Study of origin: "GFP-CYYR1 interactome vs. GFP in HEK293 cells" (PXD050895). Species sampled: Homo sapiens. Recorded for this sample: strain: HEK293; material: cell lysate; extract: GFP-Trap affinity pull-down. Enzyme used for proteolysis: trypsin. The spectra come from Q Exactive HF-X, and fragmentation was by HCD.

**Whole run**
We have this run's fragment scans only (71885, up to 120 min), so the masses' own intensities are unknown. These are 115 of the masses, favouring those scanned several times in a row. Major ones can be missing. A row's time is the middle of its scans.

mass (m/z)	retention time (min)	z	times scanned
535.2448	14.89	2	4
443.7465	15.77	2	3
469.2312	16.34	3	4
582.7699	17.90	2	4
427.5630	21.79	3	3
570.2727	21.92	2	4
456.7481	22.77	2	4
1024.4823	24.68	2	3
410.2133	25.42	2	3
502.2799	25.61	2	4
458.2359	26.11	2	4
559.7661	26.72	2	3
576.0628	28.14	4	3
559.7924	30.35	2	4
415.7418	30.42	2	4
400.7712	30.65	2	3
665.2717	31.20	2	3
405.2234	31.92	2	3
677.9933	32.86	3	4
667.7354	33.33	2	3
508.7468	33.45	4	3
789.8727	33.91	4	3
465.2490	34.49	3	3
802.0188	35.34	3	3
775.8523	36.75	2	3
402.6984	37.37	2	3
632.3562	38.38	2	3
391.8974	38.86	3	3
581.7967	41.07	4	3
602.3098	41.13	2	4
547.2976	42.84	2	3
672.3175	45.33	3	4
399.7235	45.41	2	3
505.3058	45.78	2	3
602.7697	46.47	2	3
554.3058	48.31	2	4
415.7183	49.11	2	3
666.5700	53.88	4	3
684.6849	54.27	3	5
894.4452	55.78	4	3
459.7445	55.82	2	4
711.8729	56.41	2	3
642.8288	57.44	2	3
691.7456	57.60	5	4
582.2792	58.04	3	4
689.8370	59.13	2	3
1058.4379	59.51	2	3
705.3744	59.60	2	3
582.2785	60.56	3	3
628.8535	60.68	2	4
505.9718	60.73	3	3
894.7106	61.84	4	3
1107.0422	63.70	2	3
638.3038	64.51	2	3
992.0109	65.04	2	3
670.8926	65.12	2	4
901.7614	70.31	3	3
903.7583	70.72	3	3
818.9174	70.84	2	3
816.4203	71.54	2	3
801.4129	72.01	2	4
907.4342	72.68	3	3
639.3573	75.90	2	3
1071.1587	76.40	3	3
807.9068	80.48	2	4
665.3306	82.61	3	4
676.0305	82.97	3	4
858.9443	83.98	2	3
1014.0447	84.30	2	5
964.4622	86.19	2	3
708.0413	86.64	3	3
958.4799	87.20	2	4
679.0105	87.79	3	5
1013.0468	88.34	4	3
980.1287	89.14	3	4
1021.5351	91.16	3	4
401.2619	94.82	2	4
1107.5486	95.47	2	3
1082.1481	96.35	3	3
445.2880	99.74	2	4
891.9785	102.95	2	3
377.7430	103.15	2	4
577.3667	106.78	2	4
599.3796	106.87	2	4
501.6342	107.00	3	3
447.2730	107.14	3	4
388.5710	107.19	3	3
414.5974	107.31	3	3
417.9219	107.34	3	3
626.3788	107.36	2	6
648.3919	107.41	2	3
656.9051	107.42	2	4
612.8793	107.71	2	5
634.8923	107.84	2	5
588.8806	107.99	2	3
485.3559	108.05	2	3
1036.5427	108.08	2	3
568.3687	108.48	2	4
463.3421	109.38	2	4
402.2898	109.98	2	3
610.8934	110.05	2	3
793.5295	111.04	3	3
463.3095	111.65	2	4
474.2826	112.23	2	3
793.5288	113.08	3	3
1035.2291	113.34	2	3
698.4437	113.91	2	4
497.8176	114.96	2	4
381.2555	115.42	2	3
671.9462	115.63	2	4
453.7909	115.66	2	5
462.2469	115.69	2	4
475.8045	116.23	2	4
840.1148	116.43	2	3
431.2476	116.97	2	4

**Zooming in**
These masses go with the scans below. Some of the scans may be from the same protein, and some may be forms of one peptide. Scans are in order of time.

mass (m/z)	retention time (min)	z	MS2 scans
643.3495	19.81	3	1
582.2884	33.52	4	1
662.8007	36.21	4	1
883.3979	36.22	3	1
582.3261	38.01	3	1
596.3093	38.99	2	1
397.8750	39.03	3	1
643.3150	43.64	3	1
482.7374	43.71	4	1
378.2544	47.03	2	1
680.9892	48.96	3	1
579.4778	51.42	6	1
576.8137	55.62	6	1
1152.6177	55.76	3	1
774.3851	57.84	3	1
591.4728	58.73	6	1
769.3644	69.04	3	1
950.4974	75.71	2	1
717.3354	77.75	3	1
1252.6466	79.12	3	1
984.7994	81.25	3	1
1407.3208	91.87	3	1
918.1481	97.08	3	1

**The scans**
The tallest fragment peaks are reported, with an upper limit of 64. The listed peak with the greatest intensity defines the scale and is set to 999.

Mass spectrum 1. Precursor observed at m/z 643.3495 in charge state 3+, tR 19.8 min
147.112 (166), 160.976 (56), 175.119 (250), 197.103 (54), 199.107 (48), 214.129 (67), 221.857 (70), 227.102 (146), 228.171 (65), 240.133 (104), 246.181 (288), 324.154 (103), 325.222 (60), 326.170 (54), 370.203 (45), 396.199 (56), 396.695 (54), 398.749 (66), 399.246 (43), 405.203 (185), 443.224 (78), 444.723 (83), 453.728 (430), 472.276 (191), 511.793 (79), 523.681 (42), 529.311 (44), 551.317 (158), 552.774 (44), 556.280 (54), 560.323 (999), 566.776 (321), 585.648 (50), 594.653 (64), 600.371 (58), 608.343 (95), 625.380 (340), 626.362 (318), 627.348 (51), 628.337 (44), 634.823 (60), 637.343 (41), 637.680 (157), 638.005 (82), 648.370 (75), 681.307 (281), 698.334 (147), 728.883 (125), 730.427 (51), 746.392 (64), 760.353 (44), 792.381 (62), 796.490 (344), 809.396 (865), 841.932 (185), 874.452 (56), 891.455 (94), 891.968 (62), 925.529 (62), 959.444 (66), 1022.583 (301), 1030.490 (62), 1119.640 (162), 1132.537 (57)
Putative peptide: GRHNSEKPPEPVKPEVK
Reliability: very high
Close rivals: none in contention
Source protein: Cysteine and histidine-rich domain-containing protein 1 (CHORDC1, Q9UHD1)
Fragment annotation: {"560.323": "y10^2", "809.396": "b7", "453.728": "b8^2", "796.490": "y7", "566.776": "b10^2", "1022.583": "y9", "246.181": "y2", "681.307": "b6", "472.276": "y4", "405.203": "b7^2", "841.932": "b15^2", "147.112": "y1", "1119.640": "y10", "551.317": "y10-18^2", "227.102": "internal PE", "728.883": "b13^2", "324.154": "internal PPE", "891.455": "b16^2", "444.723": "b8-18^2", "511.793": "y9^2", "648.370": "internal PPEPVK", "214.129": "b2", "398.749": "y7^2", "228.171": "y2-18", "925.529": "y8", "325.222": "internal PVK", "600.371": "y5", "1132.537": "b10", "396.199": "b7-18^2", "326.170": "internal EPV", "197.103": "b2-17", "199.107": "internal PE-28", "637.343": "p-18^3"}

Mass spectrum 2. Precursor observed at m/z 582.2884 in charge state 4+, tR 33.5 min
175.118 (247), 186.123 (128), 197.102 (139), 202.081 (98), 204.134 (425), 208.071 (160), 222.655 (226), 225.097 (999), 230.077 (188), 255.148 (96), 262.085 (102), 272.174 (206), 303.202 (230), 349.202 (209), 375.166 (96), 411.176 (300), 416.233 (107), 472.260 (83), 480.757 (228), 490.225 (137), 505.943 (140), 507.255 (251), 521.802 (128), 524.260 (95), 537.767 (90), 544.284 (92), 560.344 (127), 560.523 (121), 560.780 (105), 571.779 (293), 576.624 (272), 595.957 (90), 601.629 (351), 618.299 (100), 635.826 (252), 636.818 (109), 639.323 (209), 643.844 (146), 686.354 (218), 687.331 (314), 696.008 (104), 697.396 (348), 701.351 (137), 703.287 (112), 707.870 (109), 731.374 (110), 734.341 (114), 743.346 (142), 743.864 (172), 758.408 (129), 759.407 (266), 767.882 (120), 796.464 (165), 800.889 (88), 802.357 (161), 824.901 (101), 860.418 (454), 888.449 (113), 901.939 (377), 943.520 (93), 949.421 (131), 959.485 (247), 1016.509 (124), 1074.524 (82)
Putative peptide: SHWLGPNYTKEGPEGNDIRR
Reliability: very high
Close rivals: none in contention
Source protein: AMP deaminase 2 (AMPD2, Q01433)
Fragment annotation: {"225.097": "b2", "901.939": "y16^2", "601.629": "y16^3", "411.176": "b3", "571.779": "y10^2", "635.826": "y11^2", "507.255": "y9^2", "175.118": "y1", "222.655": "y3^2", "686.354": "y12^2", "639.323": "y17^3", "197.102": "a2", "701.351": "y18^3", "767.882": "y13^2", "824.901": "y14^2", "375.166": "internal PNY", "524.260": "b4"}
Probable co-eluting peptide: RANEFLEVGK [z=2] - y2 204.134, y3 303.202, b5 618.299, b7 860.418, b8 959.485, b9 1016.509

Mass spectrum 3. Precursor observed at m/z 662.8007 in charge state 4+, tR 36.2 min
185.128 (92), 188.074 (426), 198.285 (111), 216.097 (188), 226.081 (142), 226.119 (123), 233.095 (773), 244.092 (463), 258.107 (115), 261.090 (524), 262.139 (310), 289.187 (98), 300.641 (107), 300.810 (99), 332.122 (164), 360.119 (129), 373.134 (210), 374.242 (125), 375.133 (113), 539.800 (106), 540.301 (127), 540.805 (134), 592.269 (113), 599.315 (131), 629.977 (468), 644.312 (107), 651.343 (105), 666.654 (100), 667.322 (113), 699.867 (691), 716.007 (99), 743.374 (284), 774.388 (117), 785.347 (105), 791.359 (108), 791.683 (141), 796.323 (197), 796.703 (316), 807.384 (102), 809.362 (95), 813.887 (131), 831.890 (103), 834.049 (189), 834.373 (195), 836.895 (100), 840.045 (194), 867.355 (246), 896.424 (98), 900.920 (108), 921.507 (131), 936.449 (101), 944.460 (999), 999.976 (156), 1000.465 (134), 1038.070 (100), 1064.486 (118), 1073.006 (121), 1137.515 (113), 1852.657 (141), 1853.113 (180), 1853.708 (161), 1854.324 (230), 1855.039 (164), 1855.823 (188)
Putative peptide: MENEEQPQDERKPEVTCTLEDK
Reliability: high
Close rivals: none in contention
Source protein: Transcription elongation factor A protein-like 4 (TCEAL4, Q96EI5)
Fragment annotation: {"944.460": "y16^2", "233.095": "a2", "261.090": "b2", "629.977": "y16^3", "796.703": "y20^3", "262.139": "y2", "373.134": "internal ENE", "999.976": "y17-17^2", "1073.006": "y18^2", "1064.486": "y18-17^2", "774.388": "y13^2", "375.133": "b3", "791.359": "y7-18", "809.362": "y7"}

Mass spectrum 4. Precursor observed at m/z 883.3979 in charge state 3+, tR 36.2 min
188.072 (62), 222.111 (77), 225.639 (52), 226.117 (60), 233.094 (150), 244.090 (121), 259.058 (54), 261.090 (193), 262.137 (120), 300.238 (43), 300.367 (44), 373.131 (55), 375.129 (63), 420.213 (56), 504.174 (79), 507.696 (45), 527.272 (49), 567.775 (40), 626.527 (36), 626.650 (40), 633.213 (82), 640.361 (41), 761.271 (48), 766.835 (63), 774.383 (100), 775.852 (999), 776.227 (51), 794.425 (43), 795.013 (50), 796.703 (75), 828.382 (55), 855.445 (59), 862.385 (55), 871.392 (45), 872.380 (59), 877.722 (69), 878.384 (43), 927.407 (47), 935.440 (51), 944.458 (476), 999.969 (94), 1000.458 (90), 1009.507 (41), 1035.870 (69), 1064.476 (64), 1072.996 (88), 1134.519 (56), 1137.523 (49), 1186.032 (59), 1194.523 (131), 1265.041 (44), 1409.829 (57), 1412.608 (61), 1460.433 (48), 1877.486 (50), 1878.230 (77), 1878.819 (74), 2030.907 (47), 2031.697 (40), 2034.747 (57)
Same neutral mass as scan 3, in a different charge state and at about the same time. The peaks in common include scan 3's b2, b3, y2, y13^2, y16^2, y18^2 and y20^3.
Putative peptide: MENEEQPQDERKPEVTCTLEDK
Reliability: high
Close rivals: none in contention
Source protein: Transcription elongation factor A protein-like 4 (TCEAL4, Q96EI5)
Fragment annotation: {"944.458": "y16^2", "261.090": "b2", "233.094": "a2", "1194.523": "y20^2", "262.137": "y2", "774.383": "y13^2", "999.969": "y17-17^2", "1072.996": "y18^2", "633.213": "b5", "504.174": "b4", "796.703": "y20^3", "877.722": "p-17^3", "1064.476": "y18-17^2", "375.129": "b3", "1186.032": "y20-17^2", "1134.519": "y10", "373.131": "internal ENE", "935.440": "y16-18^2", "1137.523": "y19^2", "761.271": "b6", "567.775": "y10^2"}

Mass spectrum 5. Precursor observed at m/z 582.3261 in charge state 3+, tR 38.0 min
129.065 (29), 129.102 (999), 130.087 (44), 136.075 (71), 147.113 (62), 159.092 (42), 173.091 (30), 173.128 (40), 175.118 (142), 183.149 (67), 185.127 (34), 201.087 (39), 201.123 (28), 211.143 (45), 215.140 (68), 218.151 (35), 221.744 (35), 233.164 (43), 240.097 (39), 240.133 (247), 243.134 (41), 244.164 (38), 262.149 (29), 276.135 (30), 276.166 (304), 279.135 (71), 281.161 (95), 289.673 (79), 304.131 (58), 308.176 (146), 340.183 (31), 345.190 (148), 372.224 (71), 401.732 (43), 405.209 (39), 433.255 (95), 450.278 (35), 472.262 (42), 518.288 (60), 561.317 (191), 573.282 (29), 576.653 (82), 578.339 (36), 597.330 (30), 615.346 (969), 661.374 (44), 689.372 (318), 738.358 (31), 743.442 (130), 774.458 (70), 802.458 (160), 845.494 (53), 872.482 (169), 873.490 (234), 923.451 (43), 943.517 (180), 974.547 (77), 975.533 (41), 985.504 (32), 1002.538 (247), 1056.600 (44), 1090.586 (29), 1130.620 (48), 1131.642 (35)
Putative peptide: RYLQQLAEKPLETR
Reliability: very high
Close rivals: none in contention
Source protein: AMP deaminase 2 (AMPD2, Q01433)
Fragment annotation: {"615.346": "y5", "689.372": "b5", "276.166": "y2", "1002.538": "b8", "873.490": "b7", "561.317": "b4", "943.517": "y8", "872.482": "y7", "802.458": "b6", "345.190": "b5^2", "308.176": "y5^2", "175.118": "y1", "743.442": "y6", "281.161": "b4^2", "433.255": "b3", "576.653": "p-17^3", "974.547": "a8", "372.224": "y6^2", "136.075": "imm Y", "774.458": "a6", "215.140": "internal LE-28", "183.149": "internal PL-28", "518.288": "y4", "845.494": "a7", "1130.620": "b9", "211.143": "internal PL", "661.374": "a5", "1056.600": "y9", "401.732": "b6^2", "472.262": "y8^2", "243.134": "internal LE", "201.087": "internal AE", "405.209": "y3", "185.127": "internal LA", "985.504": "b8-17", "340.183": "internal PLE", "173.091": "internal AE-28", "597.330": "y5-18"}

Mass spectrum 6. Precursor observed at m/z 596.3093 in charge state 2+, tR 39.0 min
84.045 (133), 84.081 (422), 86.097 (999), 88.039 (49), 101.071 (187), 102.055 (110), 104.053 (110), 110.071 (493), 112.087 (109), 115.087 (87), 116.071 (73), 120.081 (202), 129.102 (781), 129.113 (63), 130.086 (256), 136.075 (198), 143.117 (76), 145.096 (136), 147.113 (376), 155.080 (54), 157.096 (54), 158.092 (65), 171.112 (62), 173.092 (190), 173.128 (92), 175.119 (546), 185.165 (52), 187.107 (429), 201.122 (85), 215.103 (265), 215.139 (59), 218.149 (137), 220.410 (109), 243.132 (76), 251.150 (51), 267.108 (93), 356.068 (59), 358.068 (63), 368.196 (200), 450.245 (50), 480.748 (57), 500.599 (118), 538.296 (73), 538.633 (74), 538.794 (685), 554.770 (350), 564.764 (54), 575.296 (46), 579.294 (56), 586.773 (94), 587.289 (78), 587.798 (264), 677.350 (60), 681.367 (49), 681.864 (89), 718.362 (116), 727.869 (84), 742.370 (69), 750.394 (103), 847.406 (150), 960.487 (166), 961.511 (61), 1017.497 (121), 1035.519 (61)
Putative peptide: DVLEREFQR
Reliability: very high
Close rivals: none in contention
Source protein: AMP deaminase 2 (AMPD2, Q01433)
Fragment annotation: {"86.097": "imm L/I", "538.794": "y8^2", "175.119": "y1", "187.107": "a2", "215.103": "b2", "587.798": "p-17^2", "120.081": "imm F", "368.196": "y5^2", "101.071": "imm Q", "960.487": "y7-17", "847.406": "y6-17", "84.045": "imm E-18", "1017.497": "b8", "718.362": "y5-17", "102.055": "imm E", "112.087": "imm R-17", "243.132": "internal LE", "742.370": "b6", "158.092": "y1-17", "129.113": "imm R", "215.139": "internal LE-28", "480.748": "y7-17^2", "579.294": "y4", "450.245": "y3", "88.039": "a1"}

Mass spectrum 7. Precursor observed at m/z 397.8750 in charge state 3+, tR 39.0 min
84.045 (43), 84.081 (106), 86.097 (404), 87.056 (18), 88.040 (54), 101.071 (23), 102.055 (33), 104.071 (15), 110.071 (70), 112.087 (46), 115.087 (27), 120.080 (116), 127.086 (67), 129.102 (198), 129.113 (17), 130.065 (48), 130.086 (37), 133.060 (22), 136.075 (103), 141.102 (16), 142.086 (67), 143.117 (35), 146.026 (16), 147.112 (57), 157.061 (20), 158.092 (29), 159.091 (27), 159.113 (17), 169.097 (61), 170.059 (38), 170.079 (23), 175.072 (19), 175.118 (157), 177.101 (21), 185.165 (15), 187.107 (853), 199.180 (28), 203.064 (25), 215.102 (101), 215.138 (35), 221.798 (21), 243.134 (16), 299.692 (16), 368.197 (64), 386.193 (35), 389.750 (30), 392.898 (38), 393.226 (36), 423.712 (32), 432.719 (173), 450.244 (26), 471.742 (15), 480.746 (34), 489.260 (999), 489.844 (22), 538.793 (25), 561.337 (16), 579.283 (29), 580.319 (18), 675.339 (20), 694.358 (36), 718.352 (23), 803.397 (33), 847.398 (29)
The same neutral mass as scan 6, in a different charge state and at about the same time. Shared peaks include that scan's b2, y1, y3, y4, y5^2 and y8^2.
Putative peptide: DVLEREFQR
Reliability: very high
Close rivals: none in contention
Source protein: AMP deaminase 2 (AMPD2, Q01433)
Fragment annotation: {"489.260": "y7^2", "187.107": "a2", "86.097": "imm L/I", "432.719": "y6^2", "175.118": "y1", "120.080": "imm F", "215.102": "b2", "368.197": "y5^2", "88.040": "a1", "112.087": "imm R-17", "84.045": "imm E-18", "215.138": "internal LE-28", "480.746": "y7-17^2", "102.055": "imm E", "423.712": "y6-18^2", "847.398": "y6-17", "158.092": "y1-17", "579.283": "y4", "450.244": "y3", "538.793": "y8^2", "101.071": "imm Q", "129.113": "imm R", "243.134": "internal LE"}

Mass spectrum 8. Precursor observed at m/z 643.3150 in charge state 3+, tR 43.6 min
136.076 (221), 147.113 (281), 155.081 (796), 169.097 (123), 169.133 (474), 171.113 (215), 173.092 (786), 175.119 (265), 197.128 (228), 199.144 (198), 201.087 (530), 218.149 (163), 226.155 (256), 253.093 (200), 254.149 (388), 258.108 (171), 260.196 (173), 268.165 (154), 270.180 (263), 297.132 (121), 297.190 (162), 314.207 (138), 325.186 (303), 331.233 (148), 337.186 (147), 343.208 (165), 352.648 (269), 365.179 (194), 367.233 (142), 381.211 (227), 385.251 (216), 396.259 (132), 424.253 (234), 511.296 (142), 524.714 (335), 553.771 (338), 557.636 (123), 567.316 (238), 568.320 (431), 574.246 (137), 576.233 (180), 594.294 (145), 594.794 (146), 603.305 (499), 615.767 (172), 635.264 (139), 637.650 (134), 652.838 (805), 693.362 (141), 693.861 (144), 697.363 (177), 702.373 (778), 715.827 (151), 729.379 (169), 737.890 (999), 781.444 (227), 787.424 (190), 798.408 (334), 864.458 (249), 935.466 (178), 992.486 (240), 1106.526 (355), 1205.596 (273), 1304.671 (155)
Putative peptide: HDWHQTGGEVTISVYAK
Reliability: very high
Close rivals: none in contention
Source protein: Cysteine and histidine-rich domain-containing protein 1 (CHORDC1, Q9UHD1)
Fragment annotation: {"524.714": "b9^2", "147.113": "y1", "352.648": "b5^2", "567.316": "y5", "781.444": "y7", "381.211": "y3", "136.076": "imm Y", "253.093": "b2", "576.233": "b4", "615.767": "b11-18^2", "218.149": "y2", "715.827": "b13-18^2", "574.246": "b10^2"}

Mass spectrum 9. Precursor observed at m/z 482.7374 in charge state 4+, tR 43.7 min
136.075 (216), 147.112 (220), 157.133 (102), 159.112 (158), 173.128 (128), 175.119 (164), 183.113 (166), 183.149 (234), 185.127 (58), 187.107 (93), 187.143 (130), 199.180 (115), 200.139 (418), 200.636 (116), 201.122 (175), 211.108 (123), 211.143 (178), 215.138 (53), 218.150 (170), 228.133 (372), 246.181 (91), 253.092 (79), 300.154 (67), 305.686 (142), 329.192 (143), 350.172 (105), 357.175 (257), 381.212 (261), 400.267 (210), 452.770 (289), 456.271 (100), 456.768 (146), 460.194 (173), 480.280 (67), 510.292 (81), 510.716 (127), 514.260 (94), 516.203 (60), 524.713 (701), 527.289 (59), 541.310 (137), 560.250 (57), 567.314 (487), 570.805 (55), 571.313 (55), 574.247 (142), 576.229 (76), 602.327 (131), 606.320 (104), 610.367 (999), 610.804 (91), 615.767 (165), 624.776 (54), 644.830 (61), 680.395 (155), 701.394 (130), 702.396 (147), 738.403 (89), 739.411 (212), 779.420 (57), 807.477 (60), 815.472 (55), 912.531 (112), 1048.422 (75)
Same neutral mass as scan 8, in a different charge state and at about the same time. Recurring here: that scan's b2, b4, b9^2, b10^2, y1, y2, y3 and y5.
Putative peptide: HDWHQTGGEVTISVYAK
Reliability: very high
Close rivals: none in contention
Source protein: Cysteine and histidine-rich domain-containing protein 1 (CHORDC1, Q9UHD1)
Fragment annotation: {"524.713": "b9^2", "567.314": "y5", "200.139": "y2-18", "381.212": "y3", "147.112": "y1", "136.075": "imm Y", "201.122": "y2-17", "460.194": "b8^2", "218.150": "y2", "615.767": "b11-18^2", "680.395": "y6", "574.247": "b10^2", "350.172": "internal SVY", "253.092": "b2", "576.229": "b4", "1048.422": "b9", "480.280": "y4", "516.203": "b9-17^2", "624.776": "b11^2"}

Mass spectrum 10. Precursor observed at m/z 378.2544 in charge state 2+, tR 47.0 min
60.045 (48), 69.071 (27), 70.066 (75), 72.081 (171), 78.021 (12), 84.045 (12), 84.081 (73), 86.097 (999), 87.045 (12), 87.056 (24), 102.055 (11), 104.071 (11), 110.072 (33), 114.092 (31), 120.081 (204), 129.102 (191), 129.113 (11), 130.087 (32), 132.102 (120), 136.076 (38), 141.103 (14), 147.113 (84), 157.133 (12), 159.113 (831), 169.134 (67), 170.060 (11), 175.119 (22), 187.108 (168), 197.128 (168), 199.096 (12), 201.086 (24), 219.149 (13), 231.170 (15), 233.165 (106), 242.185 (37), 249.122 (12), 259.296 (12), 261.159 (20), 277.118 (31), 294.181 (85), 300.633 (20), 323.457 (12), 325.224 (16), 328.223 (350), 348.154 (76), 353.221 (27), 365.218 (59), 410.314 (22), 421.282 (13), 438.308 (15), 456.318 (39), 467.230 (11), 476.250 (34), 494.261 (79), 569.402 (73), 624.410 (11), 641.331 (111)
Putative peptide: SVLKPVL
Reliability: very high
Close rivals: none in contention
Source protein: F-box only protein 30 (FBXO30, Q8TB52)
Fragment annotation: {"86.097": "imm L/I", "159.113": "a2", "328.223": "y3", "72.081": "imm V", "187.108": "b2", "197.128": "internal PV", "132.102": "y1", "70.066": "imm P", "84.081": "imm K-17", "569.402": "y5", "169.134": "internal PV-28", "60.045": "a1", "456.318": "y4", "242.185": "internal LK", "114.092": "y1-18", "325.224": "internal KPV", "438.308": "y4-18", "231.170": "y2", "624.410": "b6"}

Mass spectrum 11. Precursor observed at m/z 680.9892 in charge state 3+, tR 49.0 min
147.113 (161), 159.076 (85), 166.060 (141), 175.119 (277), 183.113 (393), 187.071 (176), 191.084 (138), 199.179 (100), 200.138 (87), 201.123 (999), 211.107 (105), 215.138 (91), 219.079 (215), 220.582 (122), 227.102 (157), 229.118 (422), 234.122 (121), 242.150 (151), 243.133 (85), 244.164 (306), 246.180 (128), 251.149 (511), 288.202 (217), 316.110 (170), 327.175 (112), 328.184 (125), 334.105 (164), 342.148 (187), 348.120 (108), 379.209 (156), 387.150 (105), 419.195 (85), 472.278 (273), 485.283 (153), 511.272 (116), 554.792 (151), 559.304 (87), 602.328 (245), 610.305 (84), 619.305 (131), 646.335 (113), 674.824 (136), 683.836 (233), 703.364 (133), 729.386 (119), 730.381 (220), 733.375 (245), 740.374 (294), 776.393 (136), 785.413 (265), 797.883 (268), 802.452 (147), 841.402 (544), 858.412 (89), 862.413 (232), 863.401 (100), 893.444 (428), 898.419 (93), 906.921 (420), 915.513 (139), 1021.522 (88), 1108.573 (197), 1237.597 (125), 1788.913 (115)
Putative peptide: EVMSDLEESKYQNAELR
Reliability: very high
Close rivals: none in contention
Source protein: AMP deaminase 2 (AMPD2, Q01433)
Fragment annotation: {"201.123": "a2", "841.402": "y14^2", "893.444": "y7", "229.118": "b2", "906.921": "y15^2", "740.374": "y12^2", "175.119": "y1", "797.883": "y13^2", "602.328": "y5", "683.836": "y11^2", "730.381": "y6", "288.202": "y2", "219.079": "internal MS", "1108.573": "y9", "342.148": "b3-18", "334.105": "internal MSD", "554.792": "y9^2", "191.084": "internal MS-28", "674.824": "y11-18^2", "619.305": "y10^2", "1237.597": "y10", "511.272": "y8^2", "211.107": "b2-18", "898.419": "y15-17^2", "215.138": "internal LE-28", "243.133": "internal LE", "610.305": "y10-18^2"}

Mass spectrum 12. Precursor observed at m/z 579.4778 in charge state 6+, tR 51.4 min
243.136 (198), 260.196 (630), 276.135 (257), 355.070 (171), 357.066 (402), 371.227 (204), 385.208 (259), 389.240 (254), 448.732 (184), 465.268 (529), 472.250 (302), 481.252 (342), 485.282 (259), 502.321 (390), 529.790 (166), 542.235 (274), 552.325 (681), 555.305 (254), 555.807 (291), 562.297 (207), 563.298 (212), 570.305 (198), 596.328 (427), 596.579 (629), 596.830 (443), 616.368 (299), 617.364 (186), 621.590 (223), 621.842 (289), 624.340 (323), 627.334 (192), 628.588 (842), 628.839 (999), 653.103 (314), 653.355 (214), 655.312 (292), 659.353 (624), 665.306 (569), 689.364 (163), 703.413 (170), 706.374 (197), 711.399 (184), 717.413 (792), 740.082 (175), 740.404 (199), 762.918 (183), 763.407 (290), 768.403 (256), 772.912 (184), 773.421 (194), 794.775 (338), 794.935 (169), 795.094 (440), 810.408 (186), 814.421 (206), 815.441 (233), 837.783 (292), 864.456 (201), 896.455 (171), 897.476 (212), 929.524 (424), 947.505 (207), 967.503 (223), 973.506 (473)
Putative peptide: FQEHIIQAPKPVEAIKRPSPDEPM(+15.99)TNLELK
Reliability: very high
Close rivals: none in contention
Source protein: Cysteine and histidine-rich domain-containing protein 1 (CHORDC1, Q9UHD1)
Fragment annotation: {"717.413": "y6", "260.196": "y2", "596.830": "b10^2", "502.321": "y4", "481.252": "y8^2", "794.775": "b21^3", "472.250": "y8-18^2", "616.368": "y5", "837.783": "b22^3", "655.312": "b5", "542.235": "b4", "276.135": "b2", "768.403": "b6", "389.240": "y3", "967.503": "b8", "371.227": "y3-18", "864.456": "y7", "740.404": "a6", "448.732": "b7^2", "896.455": "b7", "794.935": "b14^2"}

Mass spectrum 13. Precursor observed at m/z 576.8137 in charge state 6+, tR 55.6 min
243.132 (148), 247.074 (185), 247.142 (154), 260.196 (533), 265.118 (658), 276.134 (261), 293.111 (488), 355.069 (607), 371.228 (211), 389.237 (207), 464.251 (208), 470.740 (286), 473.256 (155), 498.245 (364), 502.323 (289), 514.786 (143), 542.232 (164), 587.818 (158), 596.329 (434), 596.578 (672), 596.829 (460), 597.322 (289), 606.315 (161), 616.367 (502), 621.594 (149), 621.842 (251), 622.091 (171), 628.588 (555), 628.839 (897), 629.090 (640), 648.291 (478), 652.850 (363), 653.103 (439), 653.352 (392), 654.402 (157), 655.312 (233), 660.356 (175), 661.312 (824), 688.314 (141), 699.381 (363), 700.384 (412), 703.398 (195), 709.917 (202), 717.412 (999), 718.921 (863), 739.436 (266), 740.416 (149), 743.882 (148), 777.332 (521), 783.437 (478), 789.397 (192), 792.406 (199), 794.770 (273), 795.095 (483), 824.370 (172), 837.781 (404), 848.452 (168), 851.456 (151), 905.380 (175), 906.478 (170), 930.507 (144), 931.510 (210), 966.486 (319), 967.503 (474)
Relative to scan 12, this peptide measures about 15.98 Da lighter. Recurring here: scan 12's b10^2, b21^3, b22^3, y2, y3, y4, y5 and y6. Moved by the same mass, divided by the ion's charge: that scan's y8^2 to 473.256.
Putative peptide: FQEHIIQAPKPVEAIKRPSPDEPMTNLELK
Reliability: high
Close rivals: none in contention
Source protein: Cysteine and histidine-rich domain-containing protein 1 (CHORDC1, Q9UHD1)
Fragment annotation: {"717.412": "y6", "260.196": "y2", "616.367": "y5", "967.503": "b8", "596.829": "b10^2", "700.384": "y6-17", "837.781": "b22^3", "502.323": "y4", "794.770": "b21^3", "276.134": "b2", "655.312": "b5", "371.228": "y3-18", "464.251": "y8-18^2", "389.237": "y3", "848.452": "y7", "542.232": "b4", "587.818": "b10-18^2", "473.256": "y8^2", "851.456": "b15^2"}

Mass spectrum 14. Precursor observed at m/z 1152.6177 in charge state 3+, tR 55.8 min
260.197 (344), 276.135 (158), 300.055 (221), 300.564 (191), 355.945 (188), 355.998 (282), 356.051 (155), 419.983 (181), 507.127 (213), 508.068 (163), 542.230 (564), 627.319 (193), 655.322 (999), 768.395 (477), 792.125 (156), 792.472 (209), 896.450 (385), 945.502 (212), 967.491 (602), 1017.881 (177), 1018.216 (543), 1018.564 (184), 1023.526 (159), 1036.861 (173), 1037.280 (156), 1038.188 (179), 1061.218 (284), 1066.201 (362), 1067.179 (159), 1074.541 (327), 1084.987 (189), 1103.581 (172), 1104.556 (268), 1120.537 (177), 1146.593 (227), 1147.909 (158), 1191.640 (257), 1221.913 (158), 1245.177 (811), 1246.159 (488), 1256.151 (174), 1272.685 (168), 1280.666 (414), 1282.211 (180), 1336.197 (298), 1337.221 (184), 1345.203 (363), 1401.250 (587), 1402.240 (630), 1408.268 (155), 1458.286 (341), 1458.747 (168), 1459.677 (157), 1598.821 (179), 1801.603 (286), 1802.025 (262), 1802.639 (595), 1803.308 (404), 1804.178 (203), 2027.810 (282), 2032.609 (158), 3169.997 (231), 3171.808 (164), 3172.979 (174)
Same neutral mass as scan 13, at another charge and at about the same time. Shared peaks include that scan's b2, b4, b5, b8 and y2.
Putative peptide: FQEHIIQAPKPVEAIKRPSPDEPMTNLELK
Reliability: high
Close rivals: none in contention
Source protein: Cysteine and histidine-rich domain-containing protein 1 (CHORDC1, Q9UHD1)
Fragment annotation: {"655.322": "b5", "1245.177": "y22^2", "967.491": "b8", "1401.250": "y25^2", "542.230": "b4", "1018.216": "y27^3 isotope", "768.395": "b6", "1280.666": "y23^2", "896.450": "b7", "260.197": "y2", "1074.541": "y9", "1336.197": "y24-17^2", "1191.640": "b21^2", "1146.593": "p-18^3", "945.502": "y8", "627.319": "a5", "1598.821": "b28^2", "1017.881": "y27^3", "1256.151": "b22^2", "1103.581": "y29^3", "1272.685": "b11-17", "276.135": "b2"}

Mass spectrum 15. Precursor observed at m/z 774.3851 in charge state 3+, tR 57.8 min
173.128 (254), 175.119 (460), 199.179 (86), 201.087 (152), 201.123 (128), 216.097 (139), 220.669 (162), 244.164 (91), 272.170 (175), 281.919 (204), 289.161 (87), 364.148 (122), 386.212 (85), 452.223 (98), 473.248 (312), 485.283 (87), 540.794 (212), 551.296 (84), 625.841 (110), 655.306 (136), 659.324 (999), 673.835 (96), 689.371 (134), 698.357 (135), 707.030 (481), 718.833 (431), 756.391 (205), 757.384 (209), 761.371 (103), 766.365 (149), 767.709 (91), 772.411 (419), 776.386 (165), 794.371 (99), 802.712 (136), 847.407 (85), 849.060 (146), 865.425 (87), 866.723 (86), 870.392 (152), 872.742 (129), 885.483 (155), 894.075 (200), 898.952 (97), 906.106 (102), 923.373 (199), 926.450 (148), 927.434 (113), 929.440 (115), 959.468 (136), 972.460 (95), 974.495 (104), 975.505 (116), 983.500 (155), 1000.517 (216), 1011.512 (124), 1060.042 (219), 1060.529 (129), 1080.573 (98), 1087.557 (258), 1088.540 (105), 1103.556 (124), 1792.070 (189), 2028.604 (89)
Putative peptide: KAVEKGEEDTFSDLIWSNPR
Reliability: high
Close rivals: none in contention
Source protein: Ankyrin repeat and LEM domain-containing protein 2 (ANKLE2, Q86XL3)
Fragment annotation: {"659.324": "y5", "175.119": "y1", "718.833": "b13^2", "772.411": "y6", "473.248": "y4", "1087.557": "y9", "1000.517": "y8", "272.170": "y2", "885.483": "y7", "983.500": "y8-17", "766.365": "b14-18^2", "959.468": "b17-18^2", "364.148": "internal DTF", "386.212": "y3"}

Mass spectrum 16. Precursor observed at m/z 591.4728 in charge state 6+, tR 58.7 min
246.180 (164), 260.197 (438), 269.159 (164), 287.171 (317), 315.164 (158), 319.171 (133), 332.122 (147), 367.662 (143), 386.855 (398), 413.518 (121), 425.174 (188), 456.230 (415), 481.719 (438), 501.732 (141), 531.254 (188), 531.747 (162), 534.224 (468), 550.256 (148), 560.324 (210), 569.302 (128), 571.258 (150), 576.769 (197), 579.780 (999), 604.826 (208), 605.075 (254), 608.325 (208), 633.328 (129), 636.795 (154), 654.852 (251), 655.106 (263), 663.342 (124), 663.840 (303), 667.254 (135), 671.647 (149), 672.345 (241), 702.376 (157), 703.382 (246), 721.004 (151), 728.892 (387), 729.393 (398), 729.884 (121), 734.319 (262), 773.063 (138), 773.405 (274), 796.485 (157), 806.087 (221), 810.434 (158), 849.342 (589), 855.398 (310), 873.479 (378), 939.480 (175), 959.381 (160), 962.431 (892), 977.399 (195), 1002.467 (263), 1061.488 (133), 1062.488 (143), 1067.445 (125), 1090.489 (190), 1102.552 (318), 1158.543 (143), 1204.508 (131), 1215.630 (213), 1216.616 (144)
Putative peptide: TTDFSDFLSIVGCTKGRHNSEKPPEPVKPEVK via the M+1 peak
Reliability: low
Close rivals: none in contention
Source protein: Cysteine and histidine-rich domain-containing protein 1 (CHORDC1, Q9UHD1), if the peptide is right
Fragment annotation: {"534.224": "b5-18", "806.087": "y22^3", "560.324": "y10^2", "246.180": "y2", "796.485": "y7", "773.063": "y21^3", "667.254": "b6"}

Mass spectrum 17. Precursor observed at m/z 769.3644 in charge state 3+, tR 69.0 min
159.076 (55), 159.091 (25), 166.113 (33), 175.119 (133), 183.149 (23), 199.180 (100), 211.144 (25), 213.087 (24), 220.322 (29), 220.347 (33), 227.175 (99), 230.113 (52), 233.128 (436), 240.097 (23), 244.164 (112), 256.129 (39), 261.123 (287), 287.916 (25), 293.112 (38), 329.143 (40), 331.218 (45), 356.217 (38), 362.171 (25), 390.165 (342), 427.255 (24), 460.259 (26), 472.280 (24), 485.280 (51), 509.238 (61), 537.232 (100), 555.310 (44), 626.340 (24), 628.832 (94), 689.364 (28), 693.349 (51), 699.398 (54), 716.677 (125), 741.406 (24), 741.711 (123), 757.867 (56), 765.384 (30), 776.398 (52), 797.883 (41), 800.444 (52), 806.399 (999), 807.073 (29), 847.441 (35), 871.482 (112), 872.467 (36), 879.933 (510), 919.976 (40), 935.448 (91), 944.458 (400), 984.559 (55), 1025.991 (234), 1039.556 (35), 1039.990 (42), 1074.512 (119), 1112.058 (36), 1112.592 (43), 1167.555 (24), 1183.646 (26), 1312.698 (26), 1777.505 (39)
Putative peptide: SAPYEFPEESPIEQLEERR
Reliability: high
Close rivals: none in contention
Source protein: AMP deaminase 2 (AMPD2, Q01433)
Fragment annotation: {"806.399": "y13^2", "879.933": "y14^2", "233.128": "internal PY-28", "944.458": "y15^2", "390.165": "internal PYE", "261.123": "internal PY", "1025.991": "y16^2", "175.119": "y1", "716.677": "y17^3", "1074.512": "y17^2", "537.232": "internal PYEF", "628.832": "y10^2", "935.448": "y15-18^2", "757.867": "y12^2", "159.076": "b2", "693.349": "y11^2", "331.218": "y2", "797.883": "y13-17^2", "256.129": "b3", "293.112": "internal YE", "166.113": "y2^2", "460.259": "y3", "211.144": "internal PI", "183.149": "internal PI-28"}
Probable co-eluting peptide: LLEAQIATGGIIDPK [z=2] - b2 227.175, y2 244.164, b3 356.217, b4 427.255, b5 555.310, y7 699.398, y8 800.444, y9 871.482

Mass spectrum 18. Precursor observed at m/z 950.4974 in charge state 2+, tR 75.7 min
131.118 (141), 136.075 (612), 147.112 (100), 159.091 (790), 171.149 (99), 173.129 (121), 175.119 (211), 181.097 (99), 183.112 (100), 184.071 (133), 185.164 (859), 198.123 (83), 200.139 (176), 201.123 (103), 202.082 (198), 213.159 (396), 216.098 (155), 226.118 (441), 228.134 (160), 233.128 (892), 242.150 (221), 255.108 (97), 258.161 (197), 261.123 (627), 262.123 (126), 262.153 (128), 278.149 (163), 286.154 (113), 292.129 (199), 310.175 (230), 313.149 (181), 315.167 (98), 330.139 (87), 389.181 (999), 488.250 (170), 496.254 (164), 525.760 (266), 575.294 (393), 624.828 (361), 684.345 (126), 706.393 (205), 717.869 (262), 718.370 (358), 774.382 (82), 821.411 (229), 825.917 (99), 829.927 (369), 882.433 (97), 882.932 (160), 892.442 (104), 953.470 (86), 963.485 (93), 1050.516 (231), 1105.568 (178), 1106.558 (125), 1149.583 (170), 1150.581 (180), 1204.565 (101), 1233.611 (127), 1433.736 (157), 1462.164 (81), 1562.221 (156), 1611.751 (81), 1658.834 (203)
Putative peptide: IQPQSLQGDLNPLWYK
Reliability: very high
Close rivals: none in contention
Source protein: Protein kintoun (DNAAF2, Q9NVR5)
Fragment annotation: {"159.091": "imm W", "136.075": "imm Y", "829.927": "y14^2", "310.175": "y2", "821.411": "y14-17^2", "242.150": "b2", "706.393": "y5", "1658.834": "y14", "313.149": "internal PQS", "1105.568": "y9", "496.254": "y3", "1433.736": "y12", "1233.611": "y10", "147.112": "y1"}

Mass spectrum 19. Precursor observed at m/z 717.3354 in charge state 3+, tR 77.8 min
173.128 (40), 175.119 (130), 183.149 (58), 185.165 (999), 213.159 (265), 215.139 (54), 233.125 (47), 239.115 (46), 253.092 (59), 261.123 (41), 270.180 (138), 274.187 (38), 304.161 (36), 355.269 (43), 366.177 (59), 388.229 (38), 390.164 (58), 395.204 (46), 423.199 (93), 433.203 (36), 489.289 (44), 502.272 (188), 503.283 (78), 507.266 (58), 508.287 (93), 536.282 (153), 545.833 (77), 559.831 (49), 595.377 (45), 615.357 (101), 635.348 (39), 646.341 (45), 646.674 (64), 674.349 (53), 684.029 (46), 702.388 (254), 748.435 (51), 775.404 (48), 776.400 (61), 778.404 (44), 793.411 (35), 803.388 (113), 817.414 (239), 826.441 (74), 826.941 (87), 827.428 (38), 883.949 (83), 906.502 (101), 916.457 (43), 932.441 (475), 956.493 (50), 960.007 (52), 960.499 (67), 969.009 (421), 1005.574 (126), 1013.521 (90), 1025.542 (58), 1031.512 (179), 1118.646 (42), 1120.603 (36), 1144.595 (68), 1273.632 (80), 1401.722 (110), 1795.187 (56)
Putative peptide: SAPYEFPEESPIEQLEER
Reliability: high
Close rivals: none in contention
Source protein: AMP deaminase 2 (AMPD2, Q01433)
Fragment annotation: {"175.119": "y1", "803.388": "y6", "1013.521": "y8", "507.266": "y8^2", "674.349": "y5", "304.161": "y2", "433.203": "y3"}

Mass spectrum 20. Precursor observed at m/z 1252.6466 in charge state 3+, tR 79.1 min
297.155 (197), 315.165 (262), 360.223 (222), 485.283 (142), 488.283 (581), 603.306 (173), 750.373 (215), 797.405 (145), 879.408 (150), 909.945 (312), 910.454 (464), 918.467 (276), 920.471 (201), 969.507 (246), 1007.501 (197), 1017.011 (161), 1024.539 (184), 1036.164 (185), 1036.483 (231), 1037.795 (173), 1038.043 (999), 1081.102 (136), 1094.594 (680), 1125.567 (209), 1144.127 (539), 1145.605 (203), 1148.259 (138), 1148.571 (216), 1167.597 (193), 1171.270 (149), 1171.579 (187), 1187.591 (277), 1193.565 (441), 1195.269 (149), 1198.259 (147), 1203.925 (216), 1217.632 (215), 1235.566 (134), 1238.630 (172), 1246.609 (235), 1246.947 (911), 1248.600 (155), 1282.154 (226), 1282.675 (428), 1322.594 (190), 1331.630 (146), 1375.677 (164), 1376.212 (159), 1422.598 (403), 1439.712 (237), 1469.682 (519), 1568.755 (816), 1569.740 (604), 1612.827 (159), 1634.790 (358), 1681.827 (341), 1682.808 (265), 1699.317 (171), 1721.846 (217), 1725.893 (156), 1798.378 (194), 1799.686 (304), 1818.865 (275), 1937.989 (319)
Putative peptide: NSLPELSRVEANSTLLNVHIVFEGEKEFDQNVK
Reliability: high
Close rivals: none in contention
Source protein: Cysteine and histidine-rich domain-containing protein 1 (CHORDC1, Q9UHD1)
Fragment annotation: {"1038.043": "b19^2", "1246.947": "p-17^3", "1568.755": "y13", "1094.594": "b20^2", "488.283": "y4", "1144.127": "b21^2", "1469.682": "y12", "910.454": "y15^2 isotope", "1193.565": "y10", "1634.790": "b29^2", "1681.827": "y14", "1937.989": "b18", "909.945": "y15^2", "1818.865": "y15", "315.165": "b3", "969.507": "b18^2", "1282.154": "b23^2", "360.223": "y3", "1217.632": "b22^2", "750.373": "y6", "1125.567": "b10", "297.155": "b3-18", "1007.501": "y8", "1322.594": "y11", "1171.579": "y20-17^2", "603.306": "y5", "879.408": "y7", "797.405": "b15-18^2"}

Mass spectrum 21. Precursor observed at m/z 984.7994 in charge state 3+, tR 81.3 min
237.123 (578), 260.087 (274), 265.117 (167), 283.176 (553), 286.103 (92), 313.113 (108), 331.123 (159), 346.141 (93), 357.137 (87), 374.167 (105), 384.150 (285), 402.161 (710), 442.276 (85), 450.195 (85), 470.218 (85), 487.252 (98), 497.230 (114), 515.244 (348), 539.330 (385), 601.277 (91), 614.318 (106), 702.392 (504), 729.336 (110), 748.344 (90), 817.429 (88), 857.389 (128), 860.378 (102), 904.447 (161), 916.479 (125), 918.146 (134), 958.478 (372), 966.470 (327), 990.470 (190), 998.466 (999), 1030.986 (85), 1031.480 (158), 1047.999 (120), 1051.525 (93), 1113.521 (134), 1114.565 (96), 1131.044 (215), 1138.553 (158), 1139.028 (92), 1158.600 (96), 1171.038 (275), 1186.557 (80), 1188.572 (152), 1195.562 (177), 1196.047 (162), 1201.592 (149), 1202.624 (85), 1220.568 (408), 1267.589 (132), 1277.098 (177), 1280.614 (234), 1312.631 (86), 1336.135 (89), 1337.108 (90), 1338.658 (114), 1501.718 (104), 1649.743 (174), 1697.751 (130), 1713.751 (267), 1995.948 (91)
Putative peptide: TYQGLESLEEVCVYHSGVPIFHEGMK
Reliability: very high
Close rivals: none in contention
Source protein: Cysteine and histidine-rich domain-containing protein 1 (CHORDC1, Q9UHD1)
Fragment annotation: {"237.123": "a2", "958.478": "y8", "966.470": "y17^2", "1280.614": "y23^2", "1131.044": "y20^2", "1195.562": "y21^2", "265.117": "b2", "1031.480": "y18^2 isotope", "1201.592": "y11", "1338.658": "y12", "1501.718": "y13", "1114.565": "y10", "601.277": "y5", "748.344": "y6", "1336.135": "y24-17^2", "450.195": "b4", "1030.986": "y18^2", "1186.557": "y21-18^2"}
Probable co-eluting peptide: SGDAAIVDMVPGKPM(+15.99)CVESFSDYPPLGR [z=3] - b3 260.087, b4 331.123, b5 402.161, y4 442.276, b6 515.244, y5 539.330, b7 614.318, y6 702.392, b8 729.336, b9 860.378, y8 904.447, y9 1051.525, b12 1113.521, y10 1138.553, y11 1267.589, y15 1713.751

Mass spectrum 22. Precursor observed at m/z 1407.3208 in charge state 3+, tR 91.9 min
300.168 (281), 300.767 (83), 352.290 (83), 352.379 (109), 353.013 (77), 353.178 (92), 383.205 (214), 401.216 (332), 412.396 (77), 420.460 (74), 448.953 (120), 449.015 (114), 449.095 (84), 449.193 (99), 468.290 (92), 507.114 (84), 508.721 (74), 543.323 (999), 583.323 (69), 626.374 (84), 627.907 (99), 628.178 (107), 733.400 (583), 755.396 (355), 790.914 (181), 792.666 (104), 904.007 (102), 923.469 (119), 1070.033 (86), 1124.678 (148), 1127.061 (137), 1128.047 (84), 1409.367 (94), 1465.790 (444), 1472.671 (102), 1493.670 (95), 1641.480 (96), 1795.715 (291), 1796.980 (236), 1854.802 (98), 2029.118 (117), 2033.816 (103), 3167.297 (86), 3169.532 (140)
Putative peptide: LWTLSANDM(+15.99)EDDSMDLIDSDELLDPEDLKKPDPASLR via the M+1 peak
Reliability: low
Close rivals: LWTLSANDMEDDSM(+15.99)DLIDSDELLDPEDLKKPDPASLR via the M+1 peak [very low]; LWTLSAN(+0.98)DM(+15.99)EDDSMDLIDSDELLDPEDLKKPDPASLR [very low]
Source protein: Anamorsin (CIAPIN1, Q6FI81)
Fragment annotation, assuming the first: {"543.323": "y5", "733.400": "y13^2", "1465.790": "y13", "755.396": "y7", "401.216": "b3", "300.168": "b2", "383.205": "b3-18", "790.914": "y14^2", "1124.678": "y10", "1127.061": "y20^2", "904.007": "y16^2", "583.323": "b5-18"}

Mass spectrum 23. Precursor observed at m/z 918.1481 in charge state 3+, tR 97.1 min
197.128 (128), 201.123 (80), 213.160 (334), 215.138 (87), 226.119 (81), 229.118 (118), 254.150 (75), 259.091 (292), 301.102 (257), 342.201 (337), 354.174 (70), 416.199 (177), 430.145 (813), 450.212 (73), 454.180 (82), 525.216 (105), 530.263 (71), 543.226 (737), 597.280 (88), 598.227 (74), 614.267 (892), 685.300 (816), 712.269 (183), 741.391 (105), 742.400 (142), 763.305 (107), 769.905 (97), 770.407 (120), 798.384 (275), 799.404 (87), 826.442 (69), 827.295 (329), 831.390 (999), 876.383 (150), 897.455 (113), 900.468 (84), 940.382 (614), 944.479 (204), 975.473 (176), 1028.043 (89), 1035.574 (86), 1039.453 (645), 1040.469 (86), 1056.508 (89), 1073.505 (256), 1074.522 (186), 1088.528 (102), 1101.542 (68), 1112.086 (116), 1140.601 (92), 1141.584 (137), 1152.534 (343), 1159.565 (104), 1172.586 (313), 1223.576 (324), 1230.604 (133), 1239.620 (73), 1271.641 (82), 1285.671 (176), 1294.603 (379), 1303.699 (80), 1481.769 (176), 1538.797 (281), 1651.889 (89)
Putative peptide: LVEMGPAGAQFLGPVIVEIPHFGSMR
Reliability: very high
Close rivals: none in contention
Source protein: Ankyrin-3 (ANK3, Q12955)
Fragment annotation: {"831.390": "y7", "342.201": "b3", "213.160": "b2", "1172.586": "y10", "1538.797": "y14", "1073.505": "y9", "944.479": "y8", "416.199": "y7^2", "1285.671": "y11", "1481.769": "y13", "770.407": "y14^2 isotope", "1112.086": "y21^2", "741.391": "y13^2", "769.905": "y14^2", "1140.601": "y22^2", "1651.889": "y15", "1028.043": "y19^2", "597.280": "y5", "1271.641": "b13", "226.119": "internal GPA", "254.150": "internal GPV", "450.212": "y4", "530.263": "b5", "826.442": "y15^2", "1101.542": "b11"}

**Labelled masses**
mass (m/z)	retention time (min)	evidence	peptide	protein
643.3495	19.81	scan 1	GRHNSEKPPEPVKPEVK	CHORDC1
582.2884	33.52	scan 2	SHWLGPNYTKEGPEGNDIRR	AMPD2
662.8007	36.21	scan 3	MENEEQPQDERKPEVTCTLEDK	TCEAL4
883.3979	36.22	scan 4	MENEEQPQDERKPEVTCTLEDK	TCEAL4
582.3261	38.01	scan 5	RYLQQLAEKPLETR	AMPD2
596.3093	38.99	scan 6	DVLEREFQR	AMPD2
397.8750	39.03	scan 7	DVLEREFQR	AMPD2
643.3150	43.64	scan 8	HDWHQTGGEVTISVYAK	CHORDC1
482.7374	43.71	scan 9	HDWHQTGGEVTISVYAK	CHORDC1
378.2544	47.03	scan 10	SVLKPVL	FBXO30
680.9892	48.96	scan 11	EVMSDLEESKYQNAELR	AMPD2
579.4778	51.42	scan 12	FQEHIIQAPKPVEAIKRPSPDEPM(+15.99)TNLELK	CHORDC1
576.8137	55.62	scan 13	FQEHIIQAPKPVEAIKRPSPDEPMTNLELK	CHORDC1
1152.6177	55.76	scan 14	FQEHIIQAPKPVEAIKRPSPDEPMTNLELK	CHORDC1
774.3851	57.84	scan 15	KAVEKGEEDTFSDLIWSNPR	ANKLE2
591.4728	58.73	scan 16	TTDFSDFLSIVGCTKGRHNSEKPPEPVKPEVK via the M+1 peak (uncertain)	CHORDC1, if the peptide is right
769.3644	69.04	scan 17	SAPYEFPEESPIEQLEERR	AMPD2
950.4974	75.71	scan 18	IQPQSLQGDLNPLWYK	DNAAF2
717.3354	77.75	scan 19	SAPYEFPEESPIEQLEER	AMPD2
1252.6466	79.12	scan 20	NSLPELSRVEANSTLLNVHIVFEGEKEFDQNVK	CHORDC1
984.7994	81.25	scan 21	TYQGLESLEEVCVYHSGVPIFHEGMK	CHORDC1
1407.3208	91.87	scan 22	LWTLSANDM(+15.99)EDDSMDLIDSDELLDPEDLKKPDPASLR via the M+1 peak (modification uncertain)	CIAPIN1
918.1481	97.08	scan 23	LVEMGPAGAQFLGPVIVEIPHFGSMR	ANK3

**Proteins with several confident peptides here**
- Scans 1, 8, 9, 12, 13, 14, 20 and 21: 5 peptides of Cysteine and histidine-rich domain-containing protein 1 (CHORDC1, Q9UHD1). These scans cover residues 62-78, 92-121, 165-190 and 232-281 of its 332 residues. Scan 16 may belong here too.
- Scans 2, 5, 6, 7, 11, 17 and 19: 6 peptides of AMP deaminase 2 (AMPD2, Q01433). These scans cover residues 88-106, 159-167, 214-227, 470-486 and 759-778 of its 825 residues.